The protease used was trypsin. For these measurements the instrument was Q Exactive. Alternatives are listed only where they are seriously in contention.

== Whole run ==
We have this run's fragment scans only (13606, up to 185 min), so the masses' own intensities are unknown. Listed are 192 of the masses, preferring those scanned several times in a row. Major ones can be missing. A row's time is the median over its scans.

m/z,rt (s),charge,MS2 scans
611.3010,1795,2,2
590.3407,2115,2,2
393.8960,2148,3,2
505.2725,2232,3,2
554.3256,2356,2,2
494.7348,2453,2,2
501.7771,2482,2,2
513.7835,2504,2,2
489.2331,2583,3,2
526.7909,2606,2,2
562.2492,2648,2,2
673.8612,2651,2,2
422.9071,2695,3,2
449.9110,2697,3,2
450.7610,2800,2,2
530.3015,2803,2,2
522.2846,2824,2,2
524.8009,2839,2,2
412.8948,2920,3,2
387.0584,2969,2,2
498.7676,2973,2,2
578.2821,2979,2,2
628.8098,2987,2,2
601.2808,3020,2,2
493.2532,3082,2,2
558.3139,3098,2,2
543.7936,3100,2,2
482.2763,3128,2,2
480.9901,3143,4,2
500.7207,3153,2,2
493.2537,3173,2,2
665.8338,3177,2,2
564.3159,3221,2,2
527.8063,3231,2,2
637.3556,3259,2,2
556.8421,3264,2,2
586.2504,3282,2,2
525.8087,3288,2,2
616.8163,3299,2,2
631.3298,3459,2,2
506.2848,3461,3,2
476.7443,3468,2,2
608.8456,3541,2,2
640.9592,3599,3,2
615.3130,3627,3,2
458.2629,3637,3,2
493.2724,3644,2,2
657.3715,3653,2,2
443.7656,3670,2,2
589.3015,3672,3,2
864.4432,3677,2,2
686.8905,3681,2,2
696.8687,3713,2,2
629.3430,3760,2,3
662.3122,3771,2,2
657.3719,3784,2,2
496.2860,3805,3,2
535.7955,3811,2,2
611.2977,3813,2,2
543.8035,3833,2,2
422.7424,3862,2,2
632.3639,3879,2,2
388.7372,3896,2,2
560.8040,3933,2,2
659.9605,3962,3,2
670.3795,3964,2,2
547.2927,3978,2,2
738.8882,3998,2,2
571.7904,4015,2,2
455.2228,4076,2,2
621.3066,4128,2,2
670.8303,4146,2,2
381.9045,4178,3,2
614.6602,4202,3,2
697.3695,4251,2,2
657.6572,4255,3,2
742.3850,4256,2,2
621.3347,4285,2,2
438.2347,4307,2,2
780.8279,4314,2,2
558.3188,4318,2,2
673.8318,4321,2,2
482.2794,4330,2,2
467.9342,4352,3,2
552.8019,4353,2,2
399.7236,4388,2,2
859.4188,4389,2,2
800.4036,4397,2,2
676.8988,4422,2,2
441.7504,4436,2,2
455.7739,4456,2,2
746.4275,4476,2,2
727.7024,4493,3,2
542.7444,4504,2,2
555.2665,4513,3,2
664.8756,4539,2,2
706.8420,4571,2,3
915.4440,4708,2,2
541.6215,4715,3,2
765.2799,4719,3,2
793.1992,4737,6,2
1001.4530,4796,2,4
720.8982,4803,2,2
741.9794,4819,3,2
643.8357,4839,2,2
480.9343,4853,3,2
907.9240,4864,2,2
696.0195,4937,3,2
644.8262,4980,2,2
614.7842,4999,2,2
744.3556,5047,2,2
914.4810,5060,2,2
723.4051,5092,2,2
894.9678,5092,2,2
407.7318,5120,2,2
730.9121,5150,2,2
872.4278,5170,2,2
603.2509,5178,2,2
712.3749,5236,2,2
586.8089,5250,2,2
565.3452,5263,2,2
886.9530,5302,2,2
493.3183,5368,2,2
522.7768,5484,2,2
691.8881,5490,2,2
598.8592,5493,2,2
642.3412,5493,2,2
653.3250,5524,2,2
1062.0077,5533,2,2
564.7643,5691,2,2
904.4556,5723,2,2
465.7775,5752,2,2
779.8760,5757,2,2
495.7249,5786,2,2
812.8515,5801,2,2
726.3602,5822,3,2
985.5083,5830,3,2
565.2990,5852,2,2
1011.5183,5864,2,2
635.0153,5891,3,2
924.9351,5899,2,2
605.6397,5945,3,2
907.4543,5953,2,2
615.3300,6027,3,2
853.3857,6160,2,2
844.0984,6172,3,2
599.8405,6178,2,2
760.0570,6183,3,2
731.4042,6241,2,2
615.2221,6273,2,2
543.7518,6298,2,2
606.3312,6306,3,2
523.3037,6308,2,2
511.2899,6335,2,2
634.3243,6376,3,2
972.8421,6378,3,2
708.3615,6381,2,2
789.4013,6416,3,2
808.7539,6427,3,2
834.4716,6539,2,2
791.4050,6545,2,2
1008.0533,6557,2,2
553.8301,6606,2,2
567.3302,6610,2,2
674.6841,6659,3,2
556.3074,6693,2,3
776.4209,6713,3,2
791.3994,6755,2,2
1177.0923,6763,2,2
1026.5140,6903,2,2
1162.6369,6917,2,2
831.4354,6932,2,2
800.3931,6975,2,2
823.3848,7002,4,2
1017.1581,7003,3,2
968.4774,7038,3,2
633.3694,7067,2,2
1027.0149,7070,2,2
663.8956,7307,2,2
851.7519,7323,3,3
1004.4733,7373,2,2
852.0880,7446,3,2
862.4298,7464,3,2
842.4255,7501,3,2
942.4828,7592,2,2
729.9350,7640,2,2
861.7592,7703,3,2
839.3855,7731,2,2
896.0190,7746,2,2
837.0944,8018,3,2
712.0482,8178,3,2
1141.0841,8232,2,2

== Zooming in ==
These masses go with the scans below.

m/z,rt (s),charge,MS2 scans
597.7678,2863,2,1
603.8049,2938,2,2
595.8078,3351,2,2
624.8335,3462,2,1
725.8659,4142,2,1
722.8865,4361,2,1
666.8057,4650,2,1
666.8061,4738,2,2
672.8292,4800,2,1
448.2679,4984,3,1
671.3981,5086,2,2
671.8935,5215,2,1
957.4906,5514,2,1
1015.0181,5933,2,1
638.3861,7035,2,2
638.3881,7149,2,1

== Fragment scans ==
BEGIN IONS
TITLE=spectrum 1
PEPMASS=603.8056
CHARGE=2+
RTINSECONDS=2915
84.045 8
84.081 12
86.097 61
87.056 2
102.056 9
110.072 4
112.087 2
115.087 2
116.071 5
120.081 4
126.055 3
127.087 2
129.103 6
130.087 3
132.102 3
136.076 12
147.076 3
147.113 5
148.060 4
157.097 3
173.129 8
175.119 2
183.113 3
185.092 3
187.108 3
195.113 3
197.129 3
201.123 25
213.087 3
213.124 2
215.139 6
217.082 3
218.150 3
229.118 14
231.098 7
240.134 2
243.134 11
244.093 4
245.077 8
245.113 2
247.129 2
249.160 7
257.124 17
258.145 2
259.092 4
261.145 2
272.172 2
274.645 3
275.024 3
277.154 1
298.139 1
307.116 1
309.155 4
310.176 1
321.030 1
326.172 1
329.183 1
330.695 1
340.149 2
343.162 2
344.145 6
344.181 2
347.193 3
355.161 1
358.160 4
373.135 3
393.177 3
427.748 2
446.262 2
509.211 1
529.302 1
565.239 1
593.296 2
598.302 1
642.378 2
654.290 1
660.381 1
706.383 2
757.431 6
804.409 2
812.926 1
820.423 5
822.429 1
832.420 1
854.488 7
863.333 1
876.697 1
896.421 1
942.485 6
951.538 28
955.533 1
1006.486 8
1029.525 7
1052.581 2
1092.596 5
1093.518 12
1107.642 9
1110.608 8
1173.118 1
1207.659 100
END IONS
Top hit: ISGENLM(ox)VEAK
How sure: 99%
What each peak is: 84.045 immonium E-H2O, 84.081 immonium K-NH3, 86.097 immonium L/I, 87.056 immonium N, 102.056 immonium E, 129.103 y(1)-H2O, 130.087 y(1)-NH3, 147.113 y(1), 173.129 a(2), 183.113 b(2)-H2O, 201.123 b(2), 218.150 y(2), 240.134 b(3)-H2O, 258.145 b(3), 329.183 y(3)-H2O, 347.193 y(3), 446.262 y(4), 529.302 y(5)-CH4SO, 593.296 y(5), 642.378 y(6)-CH4SO, 706.383 y(6), 820.423 y(7), 942.485 y(9)-CH4SO, 1006.486 y(9), 1029.525 y(10)-CH4SO, 1093.518 y(10)

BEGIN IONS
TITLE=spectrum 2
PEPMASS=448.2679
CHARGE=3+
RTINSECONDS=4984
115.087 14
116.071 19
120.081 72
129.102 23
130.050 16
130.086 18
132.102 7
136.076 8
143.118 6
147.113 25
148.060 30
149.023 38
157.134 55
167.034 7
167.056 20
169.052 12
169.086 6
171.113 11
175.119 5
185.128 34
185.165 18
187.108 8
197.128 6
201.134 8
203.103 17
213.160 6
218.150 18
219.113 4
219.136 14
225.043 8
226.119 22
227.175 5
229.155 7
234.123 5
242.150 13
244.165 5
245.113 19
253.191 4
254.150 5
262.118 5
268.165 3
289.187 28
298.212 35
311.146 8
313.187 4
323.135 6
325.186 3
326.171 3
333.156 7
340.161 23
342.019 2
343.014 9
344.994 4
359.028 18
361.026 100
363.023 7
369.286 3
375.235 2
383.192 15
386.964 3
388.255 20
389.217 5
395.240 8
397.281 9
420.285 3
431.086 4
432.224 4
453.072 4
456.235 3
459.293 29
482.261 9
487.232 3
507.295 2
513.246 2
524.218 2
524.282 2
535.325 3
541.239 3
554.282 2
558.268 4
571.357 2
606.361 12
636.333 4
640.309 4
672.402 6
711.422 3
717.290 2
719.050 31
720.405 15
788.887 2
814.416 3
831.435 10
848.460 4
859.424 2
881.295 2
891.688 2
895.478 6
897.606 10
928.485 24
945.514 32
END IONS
Top hit: ALIVPQNFAVAAK as its M+1 isotope
How sure: 99%
What each peak is: 120.081 immonium F, 129.102 y(1)-H2O, 130.086 y(1)-NH3, 147.113 y(1), 157.134 a(2), 185.128 b(2), 218.150 y(2), 242.150 int AVA, 289.187 y(3), 298.212 b(3), 313.187 int AVAA, 325.186 int VPQ, 333.156 int NFA, 340.161 int PQN, 369.286 a(4), 388.255 y(4), 389.217 int FAVA, 397.281 b(4), 432.224 int NFAV, 459.293 y(5), 487.232 int PQNF, 558.268 int PQNFA, 606.361 y(6), 720.405 y(7), 831.435 y(8)-NH3, 848.460 y(8), 928.485 y(9)-NH3, 945.514 y(9)

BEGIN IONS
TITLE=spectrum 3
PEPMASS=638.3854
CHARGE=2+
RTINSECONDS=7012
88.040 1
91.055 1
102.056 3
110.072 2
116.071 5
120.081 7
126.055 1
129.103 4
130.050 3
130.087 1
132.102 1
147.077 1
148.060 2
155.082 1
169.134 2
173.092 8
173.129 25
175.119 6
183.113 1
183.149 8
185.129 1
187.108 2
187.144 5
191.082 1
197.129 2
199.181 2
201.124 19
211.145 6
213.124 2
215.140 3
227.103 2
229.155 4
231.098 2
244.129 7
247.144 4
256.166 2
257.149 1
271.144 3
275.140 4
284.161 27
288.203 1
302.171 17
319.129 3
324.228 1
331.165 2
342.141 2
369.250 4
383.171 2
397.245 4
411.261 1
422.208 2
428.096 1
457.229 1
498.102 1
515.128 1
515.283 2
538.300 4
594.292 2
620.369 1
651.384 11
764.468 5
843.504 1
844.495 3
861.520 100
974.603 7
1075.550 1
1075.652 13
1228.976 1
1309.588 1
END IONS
Top hit: SLTLPILSYLR
How sure: 99%
What each peak is: 173.129 a(2), 175.119 y(1), 183.113 b(2)-H2O, 183.149 int LP-CO, 187.144 int LT-CO, 197.129 int LT-H2O, 201.124 b(2), 211.145 int LP, 215.140 int LT, 284.161 b(3)-H2O, 288.203 y(2), 302.171 b(3), 324.228 int LPI, 397.245 b(4)-H2O, 411.261 int PILS, 538.300 y(4), 651.384 y(5), 764.468 y(6), 843.504 y(7)-H2O, 844.495 y(7)-NH3, 861.520 y(7), 974.603 y(8), 1075.652 y(9)

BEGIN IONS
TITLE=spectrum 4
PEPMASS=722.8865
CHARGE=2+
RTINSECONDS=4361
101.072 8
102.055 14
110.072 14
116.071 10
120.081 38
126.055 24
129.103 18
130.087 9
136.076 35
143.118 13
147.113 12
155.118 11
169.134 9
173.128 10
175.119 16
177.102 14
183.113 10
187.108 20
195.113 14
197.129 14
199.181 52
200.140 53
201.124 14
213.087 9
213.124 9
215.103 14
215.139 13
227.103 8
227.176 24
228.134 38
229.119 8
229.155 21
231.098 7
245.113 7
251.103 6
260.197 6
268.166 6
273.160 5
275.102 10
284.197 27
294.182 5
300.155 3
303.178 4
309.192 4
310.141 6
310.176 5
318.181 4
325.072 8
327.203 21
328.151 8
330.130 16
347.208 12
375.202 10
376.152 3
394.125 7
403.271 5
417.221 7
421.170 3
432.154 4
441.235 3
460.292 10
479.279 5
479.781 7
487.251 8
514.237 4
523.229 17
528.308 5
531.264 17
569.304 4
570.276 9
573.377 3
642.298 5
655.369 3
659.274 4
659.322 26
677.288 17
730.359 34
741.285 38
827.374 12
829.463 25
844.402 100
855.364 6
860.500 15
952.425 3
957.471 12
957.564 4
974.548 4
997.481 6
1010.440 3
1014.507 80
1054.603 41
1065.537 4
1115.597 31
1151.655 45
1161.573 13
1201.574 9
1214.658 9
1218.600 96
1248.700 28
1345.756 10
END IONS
Top hit: LLGFGINAQNNQR
How sure: 99%
What each peak is: 101.072 immonium Q, 120.081 immonium F, 175.119 y(1), 199.181 a(2), 227.176 b(2), 284.197 b(3), 303.178 y(2), 318.181 int LGF, 375.202 int LGFG, 417.221 y(3), 514.237 y(4)-NH3, 531.264 y(4), 642.298 y(5)-NH3, 659.322 y(5), 730.359 y(6), 827.374 y(7)-NH3, 844.402 y(7), 997.481 y(9)-NH3, 1014.507 y(9), 1161.573 y(10), 1201.574 y(11)-NH3, 1218.600 y(11)

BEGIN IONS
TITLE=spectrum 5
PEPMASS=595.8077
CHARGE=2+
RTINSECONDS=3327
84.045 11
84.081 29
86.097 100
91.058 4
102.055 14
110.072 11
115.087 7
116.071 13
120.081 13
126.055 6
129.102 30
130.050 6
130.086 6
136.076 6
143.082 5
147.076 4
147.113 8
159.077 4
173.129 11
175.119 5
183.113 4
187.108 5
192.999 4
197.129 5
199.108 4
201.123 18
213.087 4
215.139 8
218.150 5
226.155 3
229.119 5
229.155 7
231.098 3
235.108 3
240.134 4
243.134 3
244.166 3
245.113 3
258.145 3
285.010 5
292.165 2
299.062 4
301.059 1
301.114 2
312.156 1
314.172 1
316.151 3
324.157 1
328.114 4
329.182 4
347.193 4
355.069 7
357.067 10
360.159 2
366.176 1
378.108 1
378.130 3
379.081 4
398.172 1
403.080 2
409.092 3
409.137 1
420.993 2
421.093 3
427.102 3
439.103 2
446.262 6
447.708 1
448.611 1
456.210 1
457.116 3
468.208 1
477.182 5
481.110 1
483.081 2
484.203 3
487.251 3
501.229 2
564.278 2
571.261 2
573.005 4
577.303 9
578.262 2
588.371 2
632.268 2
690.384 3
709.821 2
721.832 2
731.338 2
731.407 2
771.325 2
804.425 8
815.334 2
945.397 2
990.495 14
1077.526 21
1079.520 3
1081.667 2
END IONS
Against scan 1, this peptide measures about 16.00 Da lighter. Recurring here: scan 1's b(2), b(3), y(1), y(2), y(3) and y(4). Moved by the same mass: scan 1's y(5) to 577.303, y(6) to 690.384, y(7) to 804.425, y(9) to 990.495, y(10) to 1077.526.
Top hit: ISGENLMVEAK
How sure: 99%
What each peak is: 84.045 immonium E-H2O, 84.081 immonium K-NH3, 86.097 immonium L/I, 102.055 immonium E, 129.102 y(1)-H2O, 130.086 y(1)-NH3, 147.113 y(1), 173.129 a(2), 183.113 b(2)-H2O, 201.123 b(2), 218.150 y(2), 229.119 int VE, 240.134 b(3)-H2O, 258.145 b(3), 301.114 int GEN, 329.182 y(3)-H2O, 347.193 y(3), 360.159 int MVE, 446.262 y(4), 484.203 b(5)-NH3, 501.229 b(5), 577.303 y(5), 690.384 y(6), 804.425 y(7), 990.495 y(9), 1077.526 y(10)

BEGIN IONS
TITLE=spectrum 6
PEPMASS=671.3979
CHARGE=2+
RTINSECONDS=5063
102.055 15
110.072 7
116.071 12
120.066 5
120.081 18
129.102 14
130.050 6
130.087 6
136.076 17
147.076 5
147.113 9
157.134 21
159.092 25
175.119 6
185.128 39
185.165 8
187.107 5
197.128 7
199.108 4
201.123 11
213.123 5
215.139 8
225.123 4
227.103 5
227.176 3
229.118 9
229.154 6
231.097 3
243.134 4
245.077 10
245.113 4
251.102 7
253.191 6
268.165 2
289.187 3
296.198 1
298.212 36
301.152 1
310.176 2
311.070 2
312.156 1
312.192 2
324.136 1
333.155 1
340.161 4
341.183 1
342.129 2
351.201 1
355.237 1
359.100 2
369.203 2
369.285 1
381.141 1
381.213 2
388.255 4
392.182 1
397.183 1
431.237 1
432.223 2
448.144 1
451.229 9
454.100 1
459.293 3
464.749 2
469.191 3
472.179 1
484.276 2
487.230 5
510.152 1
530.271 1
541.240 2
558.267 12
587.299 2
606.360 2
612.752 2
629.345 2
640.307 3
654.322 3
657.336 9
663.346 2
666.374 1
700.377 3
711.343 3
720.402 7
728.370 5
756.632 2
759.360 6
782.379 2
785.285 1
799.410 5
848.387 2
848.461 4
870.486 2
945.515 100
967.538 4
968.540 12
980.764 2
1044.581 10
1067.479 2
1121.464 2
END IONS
Top hit: ALIVPQNFAVAAK
How sure: 99%
What each peak is: 120.081 immonium F, 129.102 y(1)-H2O, 130.087 y(1)-NH3, 147.113 y(1), 157.134 a(2), 185.128 b(2), 197.128 int VP, 201.123 y(2)-NH3, 227.176 int LI, 289.187 y(3), 298.212 b(3), 333.155 int NFA, 340.161 int PQN, 388.255 y(4), 432.223 int NFAV, 459.293 y(5), 464.749 y(9)-NH3++, 487.230 int PQNF, 558.267 int PQNFA, 606.360 y(6), 657.336 int PQNFAV, 720.402 y(7), 848.461 y(8), 945.515 y(9), 1044.581 y(10)

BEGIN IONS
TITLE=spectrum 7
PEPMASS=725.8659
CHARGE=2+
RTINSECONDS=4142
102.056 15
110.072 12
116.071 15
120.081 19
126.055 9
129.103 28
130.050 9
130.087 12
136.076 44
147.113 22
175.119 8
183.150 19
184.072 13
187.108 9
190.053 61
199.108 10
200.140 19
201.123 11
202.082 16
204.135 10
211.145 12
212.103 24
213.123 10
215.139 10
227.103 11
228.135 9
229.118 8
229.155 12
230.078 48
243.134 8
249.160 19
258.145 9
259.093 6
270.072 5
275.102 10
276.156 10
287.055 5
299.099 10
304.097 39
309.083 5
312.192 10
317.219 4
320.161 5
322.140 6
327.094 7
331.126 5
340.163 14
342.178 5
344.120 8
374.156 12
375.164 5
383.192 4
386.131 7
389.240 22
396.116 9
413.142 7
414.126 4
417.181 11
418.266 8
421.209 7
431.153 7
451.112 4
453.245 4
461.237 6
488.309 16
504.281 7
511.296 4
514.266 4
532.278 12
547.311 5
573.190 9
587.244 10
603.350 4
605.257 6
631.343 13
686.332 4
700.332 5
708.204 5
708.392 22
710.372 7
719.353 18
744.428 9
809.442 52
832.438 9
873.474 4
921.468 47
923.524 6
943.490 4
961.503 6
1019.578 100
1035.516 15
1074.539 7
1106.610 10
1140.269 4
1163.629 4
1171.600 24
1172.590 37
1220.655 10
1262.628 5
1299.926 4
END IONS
Top hit: NDGGSPITGYVLEK as its M+1 isotope
How sure: 99%
What each peak is: 102.056 immonium E, 129.103 y(1)-H2O, 130.087 y(1)-NH3, 136.076 immonium Y, 147.113 y(1), 202.082 a(2), 230.078 b(2), 258.145 y(2)-H2O, 270.072 b(3)-NH3, 276.156 y(2), 312.192 int PIT, 320.161 int GYV, 322.140 int TGY, 327.094 b(4)-NH3, 344.120 b(4), 389.240 y(3), 413.142 b(5)-H2O, 414.126 b(5)-NH3, 421.209 int TGYV, 431.153 b(5), 488.309 y(4), 532.278 int PITGY, 631.343 int PITGYV, 708.392 y(6), 809.442 y(7), 1019.578 y(9), 1106.610 y(10), 1163.629 y(11), 1220.655 y(12)

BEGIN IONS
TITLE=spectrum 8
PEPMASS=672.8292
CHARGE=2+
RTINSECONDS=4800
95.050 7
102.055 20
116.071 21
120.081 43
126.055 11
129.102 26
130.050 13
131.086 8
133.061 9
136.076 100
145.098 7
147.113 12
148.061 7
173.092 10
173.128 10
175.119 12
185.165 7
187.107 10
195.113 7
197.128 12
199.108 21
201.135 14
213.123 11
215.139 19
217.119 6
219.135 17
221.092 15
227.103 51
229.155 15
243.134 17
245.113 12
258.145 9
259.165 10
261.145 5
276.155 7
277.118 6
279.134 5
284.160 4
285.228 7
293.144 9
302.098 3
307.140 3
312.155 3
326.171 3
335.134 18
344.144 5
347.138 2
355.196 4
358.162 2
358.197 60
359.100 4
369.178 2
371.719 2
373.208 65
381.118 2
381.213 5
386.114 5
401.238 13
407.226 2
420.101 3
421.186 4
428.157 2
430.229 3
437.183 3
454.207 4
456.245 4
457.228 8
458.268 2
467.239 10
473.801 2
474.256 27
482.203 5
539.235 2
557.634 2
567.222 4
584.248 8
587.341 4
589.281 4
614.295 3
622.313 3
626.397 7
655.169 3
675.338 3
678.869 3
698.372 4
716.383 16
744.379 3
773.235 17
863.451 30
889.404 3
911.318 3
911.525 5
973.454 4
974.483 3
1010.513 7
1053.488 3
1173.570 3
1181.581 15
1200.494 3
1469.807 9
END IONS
Top hit: YGNFFEITPEK
How sure: 99%
What each peak is: 102.055 immonium E, 120.081 immonium F, 129.102 y(1)-H2O, 136.076 immonium Y, 147.113 y(1), 221.092 b(2), 258.145 y(2)-H2O, 276.155 y(2), 307.140 a(3), 335.134 b(3), 355.196 y(3)-H2O, 373.208 y(3), 454.207 a(4), 456.245 y(4)-H2O, 457.228 y(4)-NH3, 474.256 y(4), 482.203 b(4), 587.341 y(5), 698.372 y(6)-H2O, 716.383 y(6), 863.451 y(7), 1010.513 y(8), 1181.581 y(10)

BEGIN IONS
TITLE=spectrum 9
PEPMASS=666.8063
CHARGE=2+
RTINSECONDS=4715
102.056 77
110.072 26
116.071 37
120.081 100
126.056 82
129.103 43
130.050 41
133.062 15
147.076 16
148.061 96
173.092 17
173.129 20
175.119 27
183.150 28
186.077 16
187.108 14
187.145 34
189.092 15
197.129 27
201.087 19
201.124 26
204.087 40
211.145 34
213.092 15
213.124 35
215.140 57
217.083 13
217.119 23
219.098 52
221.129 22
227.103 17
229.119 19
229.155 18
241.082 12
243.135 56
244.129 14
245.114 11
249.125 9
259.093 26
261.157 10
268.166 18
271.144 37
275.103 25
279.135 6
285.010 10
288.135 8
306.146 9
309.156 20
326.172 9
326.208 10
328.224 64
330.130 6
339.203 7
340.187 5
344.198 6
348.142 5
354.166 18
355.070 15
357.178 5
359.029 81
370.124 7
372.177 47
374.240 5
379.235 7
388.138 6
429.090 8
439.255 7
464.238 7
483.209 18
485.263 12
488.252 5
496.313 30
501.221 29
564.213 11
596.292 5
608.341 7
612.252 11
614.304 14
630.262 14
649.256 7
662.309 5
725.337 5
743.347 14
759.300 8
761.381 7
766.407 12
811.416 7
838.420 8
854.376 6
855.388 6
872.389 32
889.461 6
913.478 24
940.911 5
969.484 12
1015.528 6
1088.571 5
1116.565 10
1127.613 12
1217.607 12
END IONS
Top hit: IEELEEELEAE
How sure: 99%
What each peak is: 102.056 immonium E, 130.050 y(1)-H2O, 148.061 y(1), 201.087 y(2)-H2O, 215.140 a(2), 219.098 y(2), 243.135 b(2), 330.130 y(3)-H2O, 348.142 y(3), 354.166 b(3)-H2O, 370.124 int EEE-H2O, 372.177 b(3), 388.138 int EEE, 485.263 b(4), 501.221 int EELE, 596.292 b(5)-H2O, 614.304 b(5), 725.337 b(6)-H2O, 743.347 b(6), 854.376 b(7)-H2O, 872.389 b(7)

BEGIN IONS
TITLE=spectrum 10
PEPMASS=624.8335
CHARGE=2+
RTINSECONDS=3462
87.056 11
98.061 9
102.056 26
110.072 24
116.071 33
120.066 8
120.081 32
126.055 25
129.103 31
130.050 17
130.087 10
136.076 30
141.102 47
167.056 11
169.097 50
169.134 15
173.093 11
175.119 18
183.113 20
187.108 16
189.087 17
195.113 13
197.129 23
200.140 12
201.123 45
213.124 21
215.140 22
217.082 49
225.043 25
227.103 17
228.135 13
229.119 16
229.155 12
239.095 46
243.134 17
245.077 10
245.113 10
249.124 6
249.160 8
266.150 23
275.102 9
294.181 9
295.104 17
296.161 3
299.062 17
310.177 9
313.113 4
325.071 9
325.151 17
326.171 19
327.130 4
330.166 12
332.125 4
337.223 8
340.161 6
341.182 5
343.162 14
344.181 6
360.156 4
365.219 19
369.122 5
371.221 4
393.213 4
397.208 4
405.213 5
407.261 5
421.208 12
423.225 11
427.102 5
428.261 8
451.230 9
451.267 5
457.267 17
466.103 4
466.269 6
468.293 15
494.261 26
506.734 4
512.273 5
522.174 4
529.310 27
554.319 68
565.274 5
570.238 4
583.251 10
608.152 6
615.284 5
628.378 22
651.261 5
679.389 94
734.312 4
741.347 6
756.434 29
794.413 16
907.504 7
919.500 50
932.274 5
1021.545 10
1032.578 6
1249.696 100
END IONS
Top hit: SEIYQVTGPVR
How sure: 99%
What each peak is: 102.056 immonium E, 136.076 immonium Y, 175.119 y(1), 189.087 a(2), 217.082 b(2), 330.166 b(3), 428.261 y(4), 529.310 y(5), 628.378 y(6), 756.434 y(7), 919.500 y(8), 1032.578 y(9)

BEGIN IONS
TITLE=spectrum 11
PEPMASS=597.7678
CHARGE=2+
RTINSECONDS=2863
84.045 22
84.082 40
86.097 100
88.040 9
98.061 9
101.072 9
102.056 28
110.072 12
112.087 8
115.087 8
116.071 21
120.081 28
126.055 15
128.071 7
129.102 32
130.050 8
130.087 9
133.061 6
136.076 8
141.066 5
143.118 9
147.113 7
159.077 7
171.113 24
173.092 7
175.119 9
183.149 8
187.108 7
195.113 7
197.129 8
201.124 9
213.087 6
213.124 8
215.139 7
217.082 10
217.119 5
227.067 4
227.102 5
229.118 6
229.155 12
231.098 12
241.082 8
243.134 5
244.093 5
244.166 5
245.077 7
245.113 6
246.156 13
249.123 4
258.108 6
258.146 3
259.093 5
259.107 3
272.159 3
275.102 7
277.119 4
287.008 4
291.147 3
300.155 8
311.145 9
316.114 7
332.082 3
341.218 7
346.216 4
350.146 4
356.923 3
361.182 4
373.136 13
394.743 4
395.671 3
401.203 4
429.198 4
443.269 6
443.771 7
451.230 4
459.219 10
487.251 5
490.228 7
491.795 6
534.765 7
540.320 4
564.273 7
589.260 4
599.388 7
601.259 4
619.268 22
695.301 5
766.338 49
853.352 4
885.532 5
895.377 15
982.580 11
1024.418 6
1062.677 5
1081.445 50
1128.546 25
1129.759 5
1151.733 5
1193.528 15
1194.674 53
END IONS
Top hit: LGEEFEEDRA
How sure: 50%
Lower-ranked matches: IGEEFEEDRA (50%)
The sequence fits with Ile and with Leu.
What each peak is for the leading candidate: 84.045 immonium E-H2O, 86.097 immonium L/I, 88.040 immonium D, 102.056 immonium E, 112.087 immonium R-NH3, 120.081 immonium F, 143.118 a(2), 171.113 b(2), 246.156 y(2), 272.159 a(3), 300.155 b(3), 316.114 int GEE, 361.182 y(3), 401.203 a(4), 429.198 b(4), 490.228 y(4), 589.260 precursor-NH3++, 601.259 y(5)-H2O, 619.268 y(5), 766.338 y(6), 895.377 y(7), 1024.418 y(8), 1081.445 y(9)

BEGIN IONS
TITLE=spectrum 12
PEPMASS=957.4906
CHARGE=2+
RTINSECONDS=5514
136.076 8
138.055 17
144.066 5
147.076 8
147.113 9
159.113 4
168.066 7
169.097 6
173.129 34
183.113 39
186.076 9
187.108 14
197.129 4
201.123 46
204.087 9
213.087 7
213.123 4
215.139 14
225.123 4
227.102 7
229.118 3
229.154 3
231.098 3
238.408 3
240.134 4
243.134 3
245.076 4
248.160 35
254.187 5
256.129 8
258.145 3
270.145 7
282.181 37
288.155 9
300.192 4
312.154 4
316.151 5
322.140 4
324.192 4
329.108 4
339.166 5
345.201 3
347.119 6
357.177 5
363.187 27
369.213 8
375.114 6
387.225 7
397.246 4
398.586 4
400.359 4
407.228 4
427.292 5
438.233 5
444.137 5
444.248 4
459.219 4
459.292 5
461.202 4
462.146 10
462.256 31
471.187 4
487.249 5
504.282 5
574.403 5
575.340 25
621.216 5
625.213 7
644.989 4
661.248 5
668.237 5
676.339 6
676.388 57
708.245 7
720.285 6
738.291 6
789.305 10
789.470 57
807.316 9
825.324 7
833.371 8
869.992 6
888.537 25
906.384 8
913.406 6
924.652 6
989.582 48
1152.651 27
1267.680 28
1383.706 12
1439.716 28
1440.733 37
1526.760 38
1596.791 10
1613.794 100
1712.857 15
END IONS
Top hit: VTVSSGDDYTVLTIVDTK as its M+1 isotope
How sure: 99%
What each peak is: 136.076 immonium Y, 147.113 y(1), 159.113 int VS-CO, 169.097 int VS-H2O, 173.129 a(2), 183.113 b(2)-H2O, 187.108 int VS, 197.129 int LT-H2O, 201.123 b(2), 215.139 int LT, 248.160 y(2), 270.145 int TVS-H2O, 282.181 b(3)-H2O, 288.155 int TVS, 300.192 b(3), 316.151 int VDT, 347.119 int SSGD, 363.187 y(3), 369.213 b(4)-H2O, 375.114 int SGDD, 387.225 b(4), 427.292 int VLTI, 444.248 y(4)-H2O, 462.256 y(4), 575.340 y(5), 676.388 y(6), 789.470 y(7), 888.537 y(8), 906.384 b(9)-H2O, 989.582 y(9), 1152.651 y(10), 1267.680 y(11), 1439.716 y(13), 1526.760 y(14), 1613.794 y(15), 1712.857 y(16)

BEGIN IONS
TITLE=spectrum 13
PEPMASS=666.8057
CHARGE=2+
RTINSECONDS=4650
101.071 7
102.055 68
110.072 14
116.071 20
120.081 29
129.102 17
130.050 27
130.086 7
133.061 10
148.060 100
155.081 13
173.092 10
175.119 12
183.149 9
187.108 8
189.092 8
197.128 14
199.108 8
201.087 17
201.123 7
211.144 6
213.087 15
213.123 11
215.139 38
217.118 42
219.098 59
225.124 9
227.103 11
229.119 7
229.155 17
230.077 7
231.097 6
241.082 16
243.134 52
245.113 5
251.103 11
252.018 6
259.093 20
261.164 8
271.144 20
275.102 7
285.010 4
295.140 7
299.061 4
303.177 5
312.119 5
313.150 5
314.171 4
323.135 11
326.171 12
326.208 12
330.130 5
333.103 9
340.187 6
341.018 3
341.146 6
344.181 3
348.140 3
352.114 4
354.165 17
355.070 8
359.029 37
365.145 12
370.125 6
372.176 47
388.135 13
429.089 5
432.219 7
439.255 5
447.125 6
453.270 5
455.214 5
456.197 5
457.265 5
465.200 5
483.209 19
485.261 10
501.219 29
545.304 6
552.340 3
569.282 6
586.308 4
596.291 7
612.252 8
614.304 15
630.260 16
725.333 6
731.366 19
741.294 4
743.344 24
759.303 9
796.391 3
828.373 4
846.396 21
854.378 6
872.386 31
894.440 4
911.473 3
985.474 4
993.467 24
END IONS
Same precursor as scan 9. Recurring here: scan 9's b(3), b(4), b(5), b(6), b(7), y(1), y(2) and y(3).
Top hit: IEELEEELEAE
How sure: 99%
What each peak is: 102.055 immonium E, 130.050 y(1)-H2O, 148.060 y(1), 201.087 y(2)-H2O, 215.139 a(2), 219.098 y(2), 225.124 b(2)-H2O, 243.134 b(2), 314.171 int LEA, 330.130 y(3)-H2O, 344.181 a(3), 348.140 y(3), 354.165 b(3)-H2O, 370.125 int EEE-H2O, 372.176 b(3), 388.135 int EEE, 457.265 a(4), 485.261 b(4), 501.219 int EELE, 586.308 a(5), 596.291 b(5)-H2O, 614.304 b(5), 725.333 b(6)-H2O, 743.344 b(6), 854.378 b(7)-H2O, 872.386 b(7), 985.474 b(8)

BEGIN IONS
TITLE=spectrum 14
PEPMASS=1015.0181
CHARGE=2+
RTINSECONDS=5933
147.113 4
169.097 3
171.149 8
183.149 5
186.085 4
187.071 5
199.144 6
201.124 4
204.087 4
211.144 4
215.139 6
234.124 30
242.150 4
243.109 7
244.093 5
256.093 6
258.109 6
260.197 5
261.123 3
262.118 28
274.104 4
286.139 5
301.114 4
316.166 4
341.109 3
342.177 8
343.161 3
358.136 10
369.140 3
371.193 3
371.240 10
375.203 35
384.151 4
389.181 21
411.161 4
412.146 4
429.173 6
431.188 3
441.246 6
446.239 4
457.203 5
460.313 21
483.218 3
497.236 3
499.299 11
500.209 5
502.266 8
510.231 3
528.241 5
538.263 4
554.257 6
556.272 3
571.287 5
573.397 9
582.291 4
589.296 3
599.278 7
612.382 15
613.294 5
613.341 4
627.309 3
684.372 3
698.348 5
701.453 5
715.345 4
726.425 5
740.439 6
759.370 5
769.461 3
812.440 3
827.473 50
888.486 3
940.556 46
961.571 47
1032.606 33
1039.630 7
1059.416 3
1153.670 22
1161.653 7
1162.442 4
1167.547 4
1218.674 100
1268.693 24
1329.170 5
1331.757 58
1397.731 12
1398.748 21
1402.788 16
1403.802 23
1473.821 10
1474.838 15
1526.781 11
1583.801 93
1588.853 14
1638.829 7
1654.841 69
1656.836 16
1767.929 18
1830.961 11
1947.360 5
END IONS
Top hit: NFLAGEEDNVISQIQRPV
How sure: 99%
What each peak is: 187.071 int GE, 201.124 int IS, 215.139 y(2), 234.124 a(2), 242.150 int QI, 258.109 int AGE, 262.118 b(2), 371.193 int LAGE, 371.240 y(3), 375.203 b(3), 446.239 b(4), 499.299 y(4), 612.382 y(5), 740.439 y(6), 827.473 y(7), 940.556 y(8), 1039.630 y(9), 1153.670 y(10), 1268.693 y(11), 1397.731 y(12), 1526.781 y(13), 1583.801 y(14), 1654.841 y(15), 1767.929 y(16)

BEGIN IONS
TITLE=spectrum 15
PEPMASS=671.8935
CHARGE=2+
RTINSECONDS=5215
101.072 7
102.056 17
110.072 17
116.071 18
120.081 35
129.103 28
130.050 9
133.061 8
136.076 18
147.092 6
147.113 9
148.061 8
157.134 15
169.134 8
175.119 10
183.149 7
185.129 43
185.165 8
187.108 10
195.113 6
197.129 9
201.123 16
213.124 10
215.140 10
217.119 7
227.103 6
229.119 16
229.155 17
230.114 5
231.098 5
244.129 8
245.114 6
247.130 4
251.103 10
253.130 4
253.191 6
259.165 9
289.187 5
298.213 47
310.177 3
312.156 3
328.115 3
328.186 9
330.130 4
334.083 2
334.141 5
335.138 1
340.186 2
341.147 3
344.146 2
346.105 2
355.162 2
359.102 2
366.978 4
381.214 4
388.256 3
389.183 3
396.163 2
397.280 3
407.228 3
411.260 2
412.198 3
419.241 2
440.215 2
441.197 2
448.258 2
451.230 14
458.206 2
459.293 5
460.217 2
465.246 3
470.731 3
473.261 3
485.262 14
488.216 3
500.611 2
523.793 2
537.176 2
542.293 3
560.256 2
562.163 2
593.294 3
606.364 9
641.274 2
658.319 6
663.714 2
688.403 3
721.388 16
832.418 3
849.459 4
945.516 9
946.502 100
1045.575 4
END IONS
Against scan 6, this peptide measures about 0.99 Da heavier. The peaks in common include scan 6's b(2), b(3), y(1), y(3), y(4), y(5) and y(6). Shifted by that mass: that scan's y(7) to 721.388, y(9) to 946.502, y(10) to 1045.575.
Top hit: ALIVPQN(deam)FAVAAK
How sure: 99%
What each peak is: 101.072 immonium Q, 120.081 immonium F, 129.103 y(1)-H2O, 147.113 y(1), 157.134 a(2), 169.134 int VP-CO, 185.129 b(2), 197.129 int VP, 201.123 y(2)-NH3, 289.187 y(3), 298.213 b(3), 334.141 int N(deam)FA, 341.147 int PQN(deam), 388.256 y(4), 397.280 b(4), 440.215 int VPQN(deam), 459.293 y(5), 465.246 y(9)-NH3++, 488.216 int PQN(deam)F, 606.364 y(6), 658.319 int PQN(deam)FAV, 721.388 y(7), 832.418 y(8)-NH3, 946.502 y(9), 1045.575 y(10)

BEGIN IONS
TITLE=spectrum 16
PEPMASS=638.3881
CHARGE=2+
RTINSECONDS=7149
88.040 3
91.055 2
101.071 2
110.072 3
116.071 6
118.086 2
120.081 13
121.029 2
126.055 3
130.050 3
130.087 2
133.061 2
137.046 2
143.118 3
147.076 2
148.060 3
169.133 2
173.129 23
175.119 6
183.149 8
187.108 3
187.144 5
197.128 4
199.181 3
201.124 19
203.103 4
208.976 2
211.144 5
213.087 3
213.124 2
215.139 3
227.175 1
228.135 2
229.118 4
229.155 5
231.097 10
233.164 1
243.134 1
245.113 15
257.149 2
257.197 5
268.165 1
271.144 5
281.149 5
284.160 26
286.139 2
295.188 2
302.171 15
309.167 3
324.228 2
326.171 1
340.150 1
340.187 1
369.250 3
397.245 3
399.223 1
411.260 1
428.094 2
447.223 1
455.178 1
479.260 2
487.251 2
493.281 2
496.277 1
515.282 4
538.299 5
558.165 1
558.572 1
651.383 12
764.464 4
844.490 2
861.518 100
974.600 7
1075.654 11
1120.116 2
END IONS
Same precursor as scan 3, but 2 min later. The peaks in common include that scan's b(3), y(1), y(4), y(5), y(6), y(7), y(8) and y(9).
Top hit: SLTLPILSYLR
How sure: 99%
What each peak is: 173.129 a(2), 175.119 y(1), 183.149 int LP-CO, 187.144 int LT-CO, 197.128 int LT-H2O, 199.181 int IL-CO, 201.124 b(2), 211.144 int LP, 215.139 int LT, 227.175 int IL, 284.160 b(3)-H2O, 302.171 b(3), 324.228 int LPI, 397.245 b(4)-H2O, 411.260 int PILS, 538.299 y(4), 651.383 y(5), 764.464 y(6), 844.490 y(7)-NH3, 861.518 y(7), 974.600 y(8), 1075.654 y(9)

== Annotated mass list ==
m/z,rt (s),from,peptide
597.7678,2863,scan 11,LGEEFEEDRA (I or L uncertain)
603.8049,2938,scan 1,ISGENLM(ox)VEAK
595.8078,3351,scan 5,ISGENLMVEAK
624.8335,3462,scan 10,SEIYQVTGPVR
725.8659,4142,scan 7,NDGGSPITGYVLEK as its M+1 isotope
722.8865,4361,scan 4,LLGFGINAQNNQR
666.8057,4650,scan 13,IEELEEELEAE
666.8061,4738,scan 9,IEELEEELEAE
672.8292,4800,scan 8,YGNFFEITPEK
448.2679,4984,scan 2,ALIVPQNFAVAAK as its M+1 isotope
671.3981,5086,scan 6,ALIVPQNFAVAAK
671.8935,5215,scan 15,ALIVPQN(deam)FAVAAK
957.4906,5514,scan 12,VTVSSGDDYTVLTIVDTK as its M+1 isotope
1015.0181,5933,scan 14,NFLAGEEDNVISQIQRPV
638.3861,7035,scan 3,SLTLPILSYLR
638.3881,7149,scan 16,SLTLPILSYLR